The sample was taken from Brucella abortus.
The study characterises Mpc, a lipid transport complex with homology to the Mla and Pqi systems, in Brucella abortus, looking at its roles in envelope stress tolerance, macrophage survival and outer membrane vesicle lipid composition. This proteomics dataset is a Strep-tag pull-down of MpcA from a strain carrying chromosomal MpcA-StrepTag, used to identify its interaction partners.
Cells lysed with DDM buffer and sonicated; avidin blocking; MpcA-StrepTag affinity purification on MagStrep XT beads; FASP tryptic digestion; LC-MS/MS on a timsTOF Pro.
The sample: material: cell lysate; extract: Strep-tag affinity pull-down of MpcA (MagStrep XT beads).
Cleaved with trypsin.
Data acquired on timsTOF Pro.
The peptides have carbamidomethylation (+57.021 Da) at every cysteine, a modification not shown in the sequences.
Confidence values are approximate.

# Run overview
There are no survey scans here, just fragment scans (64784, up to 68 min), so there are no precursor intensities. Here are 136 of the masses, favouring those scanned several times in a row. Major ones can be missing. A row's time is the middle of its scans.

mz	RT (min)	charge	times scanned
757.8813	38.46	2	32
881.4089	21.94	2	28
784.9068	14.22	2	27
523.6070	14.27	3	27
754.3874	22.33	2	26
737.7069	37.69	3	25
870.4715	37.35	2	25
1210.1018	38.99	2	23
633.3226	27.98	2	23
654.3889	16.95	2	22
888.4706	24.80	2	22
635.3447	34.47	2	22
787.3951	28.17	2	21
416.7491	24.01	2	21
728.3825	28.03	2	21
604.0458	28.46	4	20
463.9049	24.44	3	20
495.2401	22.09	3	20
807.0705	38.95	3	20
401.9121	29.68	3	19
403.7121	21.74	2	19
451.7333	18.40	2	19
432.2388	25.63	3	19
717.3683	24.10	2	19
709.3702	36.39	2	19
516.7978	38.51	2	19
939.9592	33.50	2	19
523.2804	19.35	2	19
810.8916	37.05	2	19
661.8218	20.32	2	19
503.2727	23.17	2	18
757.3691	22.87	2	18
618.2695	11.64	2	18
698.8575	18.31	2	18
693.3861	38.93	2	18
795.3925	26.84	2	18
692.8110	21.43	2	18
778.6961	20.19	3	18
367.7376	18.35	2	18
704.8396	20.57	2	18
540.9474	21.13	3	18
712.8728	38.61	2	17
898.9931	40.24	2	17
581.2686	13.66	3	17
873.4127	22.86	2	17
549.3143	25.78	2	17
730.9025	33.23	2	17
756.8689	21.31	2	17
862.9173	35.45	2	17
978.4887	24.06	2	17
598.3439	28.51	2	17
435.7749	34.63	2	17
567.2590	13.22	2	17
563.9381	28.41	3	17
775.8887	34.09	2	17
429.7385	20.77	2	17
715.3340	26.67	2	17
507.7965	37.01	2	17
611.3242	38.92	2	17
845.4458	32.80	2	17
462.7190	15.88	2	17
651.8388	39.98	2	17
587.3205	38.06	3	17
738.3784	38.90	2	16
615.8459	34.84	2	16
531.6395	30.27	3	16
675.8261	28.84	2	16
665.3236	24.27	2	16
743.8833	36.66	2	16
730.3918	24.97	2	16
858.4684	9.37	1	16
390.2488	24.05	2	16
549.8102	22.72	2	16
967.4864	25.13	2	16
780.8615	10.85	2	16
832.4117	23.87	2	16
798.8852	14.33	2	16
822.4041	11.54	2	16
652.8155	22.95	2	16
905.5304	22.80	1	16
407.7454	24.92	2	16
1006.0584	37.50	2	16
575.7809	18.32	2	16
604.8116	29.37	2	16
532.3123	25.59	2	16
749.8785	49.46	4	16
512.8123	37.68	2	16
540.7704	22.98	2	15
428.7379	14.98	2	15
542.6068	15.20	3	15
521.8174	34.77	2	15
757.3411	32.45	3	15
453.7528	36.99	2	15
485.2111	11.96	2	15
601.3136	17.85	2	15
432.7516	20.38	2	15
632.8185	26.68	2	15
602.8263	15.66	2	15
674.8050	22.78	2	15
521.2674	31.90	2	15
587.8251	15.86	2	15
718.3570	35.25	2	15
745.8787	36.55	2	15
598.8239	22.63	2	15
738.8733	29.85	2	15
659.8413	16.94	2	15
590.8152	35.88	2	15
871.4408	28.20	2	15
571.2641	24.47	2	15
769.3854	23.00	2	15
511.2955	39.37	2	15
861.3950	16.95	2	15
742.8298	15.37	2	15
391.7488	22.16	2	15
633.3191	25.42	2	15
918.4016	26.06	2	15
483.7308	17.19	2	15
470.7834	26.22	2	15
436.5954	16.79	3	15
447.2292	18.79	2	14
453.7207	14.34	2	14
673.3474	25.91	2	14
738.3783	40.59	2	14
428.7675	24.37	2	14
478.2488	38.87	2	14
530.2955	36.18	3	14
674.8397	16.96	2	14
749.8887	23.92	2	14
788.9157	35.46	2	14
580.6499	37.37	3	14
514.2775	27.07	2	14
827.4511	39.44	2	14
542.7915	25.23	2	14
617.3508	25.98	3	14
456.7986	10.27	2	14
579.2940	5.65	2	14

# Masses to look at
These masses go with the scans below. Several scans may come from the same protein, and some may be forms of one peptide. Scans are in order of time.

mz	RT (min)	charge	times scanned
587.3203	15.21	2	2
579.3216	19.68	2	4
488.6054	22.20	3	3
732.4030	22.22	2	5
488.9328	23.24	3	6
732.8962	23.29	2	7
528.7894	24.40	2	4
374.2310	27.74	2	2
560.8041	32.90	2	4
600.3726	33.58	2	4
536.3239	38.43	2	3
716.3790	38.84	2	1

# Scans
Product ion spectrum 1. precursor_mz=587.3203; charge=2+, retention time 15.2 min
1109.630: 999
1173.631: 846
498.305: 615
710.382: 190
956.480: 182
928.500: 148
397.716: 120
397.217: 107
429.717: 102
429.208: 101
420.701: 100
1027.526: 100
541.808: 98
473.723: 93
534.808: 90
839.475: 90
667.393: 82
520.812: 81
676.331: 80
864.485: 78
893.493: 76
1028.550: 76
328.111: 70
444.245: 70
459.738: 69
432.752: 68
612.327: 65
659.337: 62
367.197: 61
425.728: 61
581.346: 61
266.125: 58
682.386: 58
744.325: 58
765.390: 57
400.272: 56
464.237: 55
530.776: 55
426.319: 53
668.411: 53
Labelled peaks:
676.331: y6+
530.776: y9++
498.305: b4+
710.382: b6+
429.208: b7++
956.480: b8+
1027.526: b9+
420.701: b7-NH3++
682.386: a6+
1173.631: precursor+
328.111: internal DPD
Candidate: LLRDPDM[+15.9949]VAK (99%)
From: PtsN, PTS system, nitrogen regulatory IIA component (ptsN, Q57FL5)

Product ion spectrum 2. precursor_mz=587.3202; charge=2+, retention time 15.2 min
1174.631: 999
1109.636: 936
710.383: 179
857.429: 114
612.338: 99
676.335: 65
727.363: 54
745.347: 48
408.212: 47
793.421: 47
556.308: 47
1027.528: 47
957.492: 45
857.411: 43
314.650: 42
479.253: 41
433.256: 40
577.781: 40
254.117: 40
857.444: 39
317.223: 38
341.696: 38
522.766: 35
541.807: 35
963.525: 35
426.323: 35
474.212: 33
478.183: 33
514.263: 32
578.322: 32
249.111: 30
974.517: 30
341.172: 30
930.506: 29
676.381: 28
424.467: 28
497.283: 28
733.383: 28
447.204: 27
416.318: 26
The same precursor as scan 1 and at about the same time. The peaks in common include that scan's b6+, b9+ and y6+.
Labelled peaks:
317.223: y3+
676.335: y6+
710.383: b6+
857.411: b7+
1027.528: b9+
514.263: b9++
612.338: y6-CH4SO+
727.363: y7-CH4SO+
793.421: b7-CH4SO+
963.525: b9-CH4SO+
578.322: precursor-H2O++
Candidate: LLRDPDM[+15.9949]VAK (90%)
From: PtsN, PTS system, nitrogen regulatory IIA component (ptsN, Q57FL5)

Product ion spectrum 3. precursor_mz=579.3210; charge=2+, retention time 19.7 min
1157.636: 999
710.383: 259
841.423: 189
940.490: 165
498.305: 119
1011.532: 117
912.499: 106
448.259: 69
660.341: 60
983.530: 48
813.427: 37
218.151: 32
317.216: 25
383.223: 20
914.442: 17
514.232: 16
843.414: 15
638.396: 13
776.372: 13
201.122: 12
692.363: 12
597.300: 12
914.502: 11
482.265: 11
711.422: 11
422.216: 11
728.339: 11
Compared with scan 2, this peptide measures about 16.00 Da lighter. Shared peaks include scan 2's b6+ and y3+. Shifted by that mass: scan 2's b7+ to 841.423, b9+ to 1011.532, y6+ to 660.341.
Labelled peaks:
218.151: y2+
317.216: y3+
448.259: y4+
660.341: y6+
498.305: b4+
710.383: b6+
841.423: b7+
940.490: b8+
1011.532: b9+
201.122: y2-NH3+
914.442: y8-NH3+
813.427: a7+
912.499: a8+
983.530: a9+
1157.636: precursor+
514.232: internal PDMVA
Candidate: LLRDPDMVAK (99%)
From: PtsN, PTS system, nitrogen regulatory IIA component (ptsN, Q57FL5)

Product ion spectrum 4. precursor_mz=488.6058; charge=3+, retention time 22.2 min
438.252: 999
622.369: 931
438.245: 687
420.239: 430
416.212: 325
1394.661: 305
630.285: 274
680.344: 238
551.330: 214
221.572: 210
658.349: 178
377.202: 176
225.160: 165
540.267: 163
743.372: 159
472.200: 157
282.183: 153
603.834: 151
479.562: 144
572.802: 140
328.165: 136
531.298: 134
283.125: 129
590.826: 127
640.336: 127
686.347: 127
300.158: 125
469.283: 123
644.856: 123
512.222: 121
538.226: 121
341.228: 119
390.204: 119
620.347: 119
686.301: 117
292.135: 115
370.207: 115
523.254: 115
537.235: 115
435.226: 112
Labelled peaks:
438.245: y4+
551.330: y5+
622.369: y6+
603.834: y13++
416.212: b5+
686.347: b8+
743.372: b9+
658.349: a8+
282.183: internal AIP
Candidate: LGSTGVGNGVAIPHGK (90%)
From: PtsN, PTS system, nitrogen regulatory IIA component (ptsN, Q57FL5)

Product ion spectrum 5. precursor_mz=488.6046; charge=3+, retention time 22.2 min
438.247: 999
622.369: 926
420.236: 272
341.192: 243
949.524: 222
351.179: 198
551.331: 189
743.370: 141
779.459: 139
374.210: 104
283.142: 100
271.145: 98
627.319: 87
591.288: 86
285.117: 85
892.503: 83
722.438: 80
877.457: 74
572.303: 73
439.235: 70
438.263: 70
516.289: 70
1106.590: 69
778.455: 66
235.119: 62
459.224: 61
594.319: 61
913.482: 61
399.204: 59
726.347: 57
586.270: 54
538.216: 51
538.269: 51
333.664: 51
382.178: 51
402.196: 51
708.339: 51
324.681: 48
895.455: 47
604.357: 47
The same precursor as scan 4 and at about the same time. The peaks in common include that scan's b9+, y4+, y5+ and y6+.
Labelled peaks:
341.192: y3+
438.247: y4+
551.331: y5+
622.369: y6+
778.455: y8+
892.503: y9+
949.524: y10+
572.303: b7+
743.370: b9+
913.482: b11+
420.236: y4-H2O+
516.289: y11-NH3++
726.347: b9-NH3+
1106.590: b13-NH3+
235.119: internal PH
Candidate: LGSTGVGNGVAIPHGK (99%)
From: PtsN, PTS system, nitrogen regulatory IIA component (ptsN, Q57FL5)

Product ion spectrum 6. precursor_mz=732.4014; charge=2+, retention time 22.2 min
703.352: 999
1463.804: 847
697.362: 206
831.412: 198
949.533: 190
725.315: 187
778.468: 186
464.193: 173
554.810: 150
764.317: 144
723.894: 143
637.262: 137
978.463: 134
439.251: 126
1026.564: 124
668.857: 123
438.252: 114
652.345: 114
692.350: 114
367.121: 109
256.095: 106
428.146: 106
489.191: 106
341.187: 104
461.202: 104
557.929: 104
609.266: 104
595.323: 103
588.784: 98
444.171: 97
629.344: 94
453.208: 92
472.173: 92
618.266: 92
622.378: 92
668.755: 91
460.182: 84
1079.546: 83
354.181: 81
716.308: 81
The same neutral mass as scan 5, at another charge and at about the same time. The peaks in common include that scan's y4+, y6+, y8+ and y10+.
Labelled peaks:
438.252: y4+
622.378: y6+
778.468: y8+
949.533: y10+
1026.564: b12+
595.323: y13-NH3++
341.187: b4-H2O+
723.894: precursor-NH3++
Candidate: LGSTGVGNGVAIPHGK (90%)
From: PtsN, PTS system, nitrogen regulatory IIA component (ptsN, Q57FL5)

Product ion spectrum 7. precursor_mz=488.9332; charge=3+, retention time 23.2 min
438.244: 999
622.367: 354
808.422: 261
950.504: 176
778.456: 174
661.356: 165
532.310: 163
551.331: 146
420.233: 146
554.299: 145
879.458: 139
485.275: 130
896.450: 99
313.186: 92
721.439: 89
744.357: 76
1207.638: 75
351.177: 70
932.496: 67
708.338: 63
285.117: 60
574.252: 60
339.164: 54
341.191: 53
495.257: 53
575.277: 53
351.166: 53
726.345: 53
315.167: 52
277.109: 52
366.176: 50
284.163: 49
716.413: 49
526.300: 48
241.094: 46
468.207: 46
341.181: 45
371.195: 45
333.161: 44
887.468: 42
Relative to scan 4, the neutral mass is about 0.98 Da heavier. The peaks in common include scan 4's y4+, y5+ and y6+. Moved by the same mass: that scan's b9+ to 744.357.
Labelled peaks:
341.191: y3+
438.244: y4+
551.331: y5+
622.367: y6+
721.439: y7+
778.456: y8+
950.504: y10+
1207.638: y13+
744.357: b9+
420.233: y4-H2O+
341.181: b4-H2O+
554.299: b7-H2O+
726.345: b9-H2O+
896.450: b11-H2O+
315.167: internal TGVG
Candidate: LGSTGVGN[+0.9840]GVAIPHGK (98%)
From: PtsN, PTS system, nitrogen regulatory IIA component (ptsN, Q57FL5)

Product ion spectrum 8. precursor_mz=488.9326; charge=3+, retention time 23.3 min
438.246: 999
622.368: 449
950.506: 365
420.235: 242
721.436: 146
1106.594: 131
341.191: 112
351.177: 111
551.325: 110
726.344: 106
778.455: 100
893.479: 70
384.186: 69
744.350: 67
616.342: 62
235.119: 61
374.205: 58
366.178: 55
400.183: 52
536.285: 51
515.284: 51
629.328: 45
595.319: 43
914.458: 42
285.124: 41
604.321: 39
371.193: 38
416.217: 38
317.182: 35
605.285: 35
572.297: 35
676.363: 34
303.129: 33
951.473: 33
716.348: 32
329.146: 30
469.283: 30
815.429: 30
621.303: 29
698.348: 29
The same precursor as scan 7 and at about the same time. The peaks in common include scan 7's b9+, y3+, y4+, y5+, y6+, y7+, y8+ and y10+.
Labelled peaks:
341.191: y3+
438.246: y4+
551.325: y5+
622.368: y6+
721.436: y7+
778.455: y8+
893.479: y9+
950.506: y10+
1106.594: y12+
604.321: y13++
676.363: y15++
416.217: b5+
515.284: b6+
572.297: b7+
744.350: b9+
914.458: b11+
420.235: y4-H2O+
595.319: y13-H2O++
726.344: b9-H2O+
235.119: internal PH
303.129: internal GSTG
329.146: internal GVGN[+0.9840]
Candidate: LGSTGVGN[+0.9840]GVAIPHGK (99%)
From: PtsN, PTS system, nitrogen regulatory IIA component (ptsN, Q57FL5)

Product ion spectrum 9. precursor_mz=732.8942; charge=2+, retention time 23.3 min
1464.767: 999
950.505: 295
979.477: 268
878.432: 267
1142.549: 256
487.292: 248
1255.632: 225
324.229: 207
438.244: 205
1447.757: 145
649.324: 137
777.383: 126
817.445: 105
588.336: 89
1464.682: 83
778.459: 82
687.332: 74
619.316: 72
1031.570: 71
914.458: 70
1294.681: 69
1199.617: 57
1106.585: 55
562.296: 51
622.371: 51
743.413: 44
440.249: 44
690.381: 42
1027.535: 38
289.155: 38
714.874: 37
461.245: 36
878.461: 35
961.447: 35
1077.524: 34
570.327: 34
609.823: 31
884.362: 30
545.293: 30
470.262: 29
The same neutral mass as scan 8, in a different charge state and at about the same time. Recurring here: that scan's b11+, y4+, y6+, y8+, y10+ and y12+.
Labelled peaks:
438.244: y4+
622.371: y6+
778.459: y8+
950.505: y10+
1106.585: y12+
1294.681: y14+
687.332: b8+
914.458: b11+
1027.535: b12+
545.293: y12-NH3++
Candidate: LGSTGVGN[+0.9840]GVAIPHGK (90%)
From: PtsN, PTS system, nitrogen regulatory IIA component (ptsN, Q57FL5)

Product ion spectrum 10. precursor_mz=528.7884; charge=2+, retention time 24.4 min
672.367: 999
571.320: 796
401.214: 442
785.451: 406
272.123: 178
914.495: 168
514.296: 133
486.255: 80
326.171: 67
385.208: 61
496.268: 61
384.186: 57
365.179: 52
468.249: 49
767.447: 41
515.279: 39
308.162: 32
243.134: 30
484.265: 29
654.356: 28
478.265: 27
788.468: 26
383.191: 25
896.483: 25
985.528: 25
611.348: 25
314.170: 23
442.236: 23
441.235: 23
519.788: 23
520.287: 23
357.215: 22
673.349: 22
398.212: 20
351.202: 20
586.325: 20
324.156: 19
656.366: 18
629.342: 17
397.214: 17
Labelled peaks:
401.214: y3+
514.296: y4+
571.320: y5+
672.367: y6+
785.451: y7+
914.495: y8+
985.528: y9+
272.123: b3+
385.208: b4+
486.255: b5+
656.366: b7+
384.186: y3-NH3+
654.356: y6-H2O+
767.447: y7-H2O+
896.483: y8-H2O+
484.265: y9-H2O++
468.249: b5-H2O+
357.215: a4+
519.788: precursor-H2O++
243.134: internal EL
314.170: internal AEL
520.287: precursor-H2O++ 13C
Candidate: AAELTGLPER (99%)
From: PtsN, PTS system, nitrogen regulatory IIA component (ptsN, Q57FL5)

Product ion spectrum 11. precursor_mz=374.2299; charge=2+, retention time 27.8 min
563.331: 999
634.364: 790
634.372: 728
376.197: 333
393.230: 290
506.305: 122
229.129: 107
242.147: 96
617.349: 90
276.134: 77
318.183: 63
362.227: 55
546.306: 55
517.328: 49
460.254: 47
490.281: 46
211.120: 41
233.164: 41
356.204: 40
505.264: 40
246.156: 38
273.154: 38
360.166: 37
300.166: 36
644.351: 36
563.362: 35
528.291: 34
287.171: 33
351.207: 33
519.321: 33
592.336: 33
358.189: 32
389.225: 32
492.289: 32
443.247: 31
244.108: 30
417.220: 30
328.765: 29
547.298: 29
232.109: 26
Labelled peaks:
246.156: y2+
393.230: y3+
506.305: y4+
563.331: y5+
634.364: y6+
242.147: b3+
229.129: y2-NH3+
376.197: y3-NH3+
546.306: y5-NH3+
617.349: y6-NH3+
Candidate: IAGIFAR (98%)
From: PtsN, PTS system, nitrogen regulatory IIA component (ptsN, Q57FL5)

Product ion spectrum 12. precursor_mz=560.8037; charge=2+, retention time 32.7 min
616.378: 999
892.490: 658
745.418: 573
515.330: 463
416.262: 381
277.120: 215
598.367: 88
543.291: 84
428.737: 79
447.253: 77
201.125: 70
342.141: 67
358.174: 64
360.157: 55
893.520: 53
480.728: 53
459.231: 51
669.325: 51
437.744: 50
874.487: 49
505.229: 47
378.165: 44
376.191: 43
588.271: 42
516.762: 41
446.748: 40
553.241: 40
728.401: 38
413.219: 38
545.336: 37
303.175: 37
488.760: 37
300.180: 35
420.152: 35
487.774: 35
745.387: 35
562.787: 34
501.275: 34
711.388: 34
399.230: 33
Labelled peaks:
303.175: y2+
416.262: y3+
515.330: y4+
616.378: y5+
745.418: y6+
892.490: y7+
446.748: y7++
376.191: b3+
505.229: b4+
598.367: y5-H2O+
300.180: y5-NH3++
728.401: y6-NH3+
874.487: y7-H2O+
437.744: y7-H2O++
487.774: y8-NH3++
358.174: b3-H2O+
588.271: b5-H2O+
201.125: a2+
277.120: internal FE
360.157: internal FET-H2O
378.165: internal FET
Candidate: EVFETVLQR (99%)
From: PtsN, PTS system, nitrogen regulatory IIA component (ptsN, Q57FL5)

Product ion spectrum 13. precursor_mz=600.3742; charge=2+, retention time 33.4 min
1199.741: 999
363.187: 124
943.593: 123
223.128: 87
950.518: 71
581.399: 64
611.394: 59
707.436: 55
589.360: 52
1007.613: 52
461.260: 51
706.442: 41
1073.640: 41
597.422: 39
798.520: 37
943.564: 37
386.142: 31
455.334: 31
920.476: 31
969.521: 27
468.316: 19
Labelled peaks:
363.187: y3+
589.360: y5+
943.593: y8+
611.394: b5+
707.436: b6-NH3+
1199.741: precursor+
Candidate: KQLLQILSEK (90%)
From: PtsN, PTS system, nitrogen regulatory IIA component (ptsN, Q57FL5)

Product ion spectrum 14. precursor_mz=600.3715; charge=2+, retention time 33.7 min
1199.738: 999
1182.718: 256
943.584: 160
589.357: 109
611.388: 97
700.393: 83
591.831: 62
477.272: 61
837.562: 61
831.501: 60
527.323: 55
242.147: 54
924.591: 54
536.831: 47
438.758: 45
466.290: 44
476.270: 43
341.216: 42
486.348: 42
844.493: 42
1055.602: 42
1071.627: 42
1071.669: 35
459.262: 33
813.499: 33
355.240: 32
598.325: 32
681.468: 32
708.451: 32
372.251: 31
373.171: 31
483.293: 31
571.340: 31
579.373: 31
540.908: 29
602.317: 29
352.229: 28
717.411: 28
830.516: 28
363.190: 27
Same precursor as scan 13 and at about the same time. The peaks in common include that scan's b5+, y3+, y5+ and y8+.
Labelled peaks:
363.190: y3+
476.270: y4+
589.357: y5+
717.411: y6+
943.584: y8+
1071.627: y9+
611.388: b5+
837.562: b7+
924.591: b8+
527.323: b9++
571.340: y5-H2O+
700.393: y6-NH3+
352.229: b3-H2O+
1199.738: precursor+
483.293: internal QLLQ
Candidate: KQLLQILSEK (99%)
From: PtsN, PTS system, nitrogen regulatory IIA component (ptsN, Q57FL5)

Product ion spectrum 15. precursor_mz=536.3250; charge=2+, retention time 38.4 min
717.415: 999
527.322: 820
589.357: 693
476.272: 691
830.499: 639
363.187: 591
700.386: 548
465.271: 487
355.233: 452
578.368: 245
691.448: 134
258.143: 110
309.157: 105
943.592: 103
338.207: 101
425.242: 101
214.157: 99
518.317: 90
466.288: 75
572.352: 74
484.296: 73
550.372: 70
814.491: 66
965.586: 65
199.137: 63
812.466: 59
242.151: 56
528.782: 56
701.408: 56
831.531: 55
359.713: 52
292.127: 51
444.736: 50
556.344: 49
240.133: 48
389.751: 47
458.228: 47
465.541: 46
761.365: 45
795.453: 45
Relative to scan 14, the neutral mass is about 128.09 Da lighter. Shared peaks include scan 14's y3+, y4+, y5+, y6+ and y8+.
Labelled peaks:
363.187: y3+
476.272: y4+
589.357: y5+
717.415: y6+
830.499: y7+
943.592: y8+
242.151: b2+
355.233: b3+
258.143: y2-H2O+
700.386: y6-NH3+
338.207: b3-NH3+
578.368: b5-H2O+
691.448: b6-H2O+
214.157: a2+
527.322: precursor-H2O++
Candidate: QLLQILSEK (99%)
From: PtsN, PTS system, nitrogen regulatory IIA component (ptsN, Q57FL5)

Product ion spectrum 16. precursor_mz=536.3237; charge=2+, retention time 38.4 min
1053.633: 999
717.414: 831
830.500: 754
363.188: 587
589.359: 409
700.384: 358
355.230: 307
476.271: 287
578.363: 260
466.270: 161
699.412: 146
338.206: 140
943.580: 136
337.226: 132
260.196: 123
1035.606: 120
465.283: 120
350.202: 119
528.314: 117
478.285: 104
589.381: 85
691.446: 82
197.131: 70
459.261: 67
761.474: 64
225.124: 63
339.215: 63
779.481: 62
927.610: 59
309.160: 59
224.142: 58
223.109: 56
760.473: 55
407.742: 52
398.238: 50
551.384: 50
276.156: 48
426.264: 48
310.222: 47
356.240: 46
Same precursor as scan 15 and at about the same time. Recurring here: scan 15's b3+, y3+, y4+, y5+, y6+, y7+ and y8+.
Labelled peaks:
276.156: y2+
363.188: y3+
476.271: y4+
589.359: y5+
717.414: y6+
830.500: y7+
943.580: y8+
355.230: b3+
700.384: y6-NH3+
350.202: y6-H2O++
224.142: b2-H2O+
225.124: b2-NH3+
337.226: b3-H2O+
338.206: b3-NH3+
465.283: b4-H2O+
466.270: b4-NH3+
578.363: b5-H2O+
691.446: b6-H2O+
Candidate: QLLQILSEK (99%)
From: PtsN, PTS system, nitrogen regulatory IIA component (ptsN, Q57FL5)

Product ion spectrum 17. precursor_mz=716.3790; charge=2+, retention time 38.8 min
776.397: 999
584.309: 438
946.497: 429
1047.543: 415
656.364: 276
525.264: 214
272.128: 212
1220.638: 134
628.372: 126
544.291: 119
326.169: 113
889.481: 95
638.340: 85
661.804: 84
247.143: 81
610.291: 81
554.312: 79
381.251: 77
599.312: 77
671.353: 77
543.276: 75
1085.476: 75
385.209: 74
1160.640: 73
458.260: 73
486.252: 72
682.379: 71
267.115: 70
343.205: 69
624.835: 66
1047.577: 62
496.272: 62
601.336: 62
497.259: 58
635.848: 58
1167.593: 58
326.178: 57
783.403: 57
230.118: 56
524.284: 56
Relative to scan 10, the neutral mass is about 375.18 Da heavier. The peaks in common include that scan's b3+, b4+, b5+ and b7+. Shifted by that mass: scan 10's y3+ to 776.397 (y6+ here), y4+ to 889.481 (y7+ here), y5+ to 946.497 (y8+ here), y6+ to 1047.543 (y9+ here), y7+ to 1160.640 (y10+ here).
Labelled peaks:
776.397: y6+
889.481: y7+
946.497: y8+
1047.543: y9+
524.284: y9++
1160.640: y10+
272.128: b3+
385.209: b4+
486.252: b5+
543.276: b6+
656.364: b7+
1167.593: b11+
584.309: b11++
247.143: y2-H2O+
525.264: b6-H2O+
638.340: b7-H2O+
624.835: b12-H2O++
458.260: a5+
628.372: a7+
Candidate: AAELTGLPEREVF (99%)
From: PtsN, PTS system, nitrogen regulatory IIA component (ptsN, Q57FL5)

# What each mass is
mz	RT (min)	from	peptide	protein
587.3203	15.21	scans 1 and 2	LLRDPDM[+15.9949]VAK	ptsN
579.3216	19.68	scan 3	LLRDPDMVAK	ptsN
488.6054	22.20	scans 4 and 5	LGSTGVGNGVAIPHGK	ptsN
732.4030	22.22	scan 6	LGSTGVGNGVAIPHGK	ptsN
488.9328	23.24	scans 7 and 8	LGSTGVGN[+0.9840]GVAIPHGK	ptsN
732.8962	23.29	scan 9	LGSTGVGN[+0.9840]GVAIPHGK	ptsN
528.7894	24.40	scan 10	AAELTGLPER	ptsN
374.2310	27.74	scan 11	IAGIFAR	ptsN
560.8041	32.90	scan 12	EVFETVLQR	ptsN
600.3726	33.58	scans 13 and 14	KQLLQILSEK	ptsN
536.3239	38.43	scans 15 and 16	QLLQILSEK	ptsN
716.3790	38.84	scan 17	AAELTGLPEREVF	ptsN

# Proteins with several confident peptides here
- Scans 1, 2, 3, 4, 5, 6, 7, 8, 9, 10, 11, 12, 13, 14, 15, 16 and 17: 8 peptides of PtsN, PTS system, nitrogen regulatory IIA component (ptsN, Q57FL5). These scans cover residues 22-50, 53-68, 75-81 and 122-131 of its 154 residues.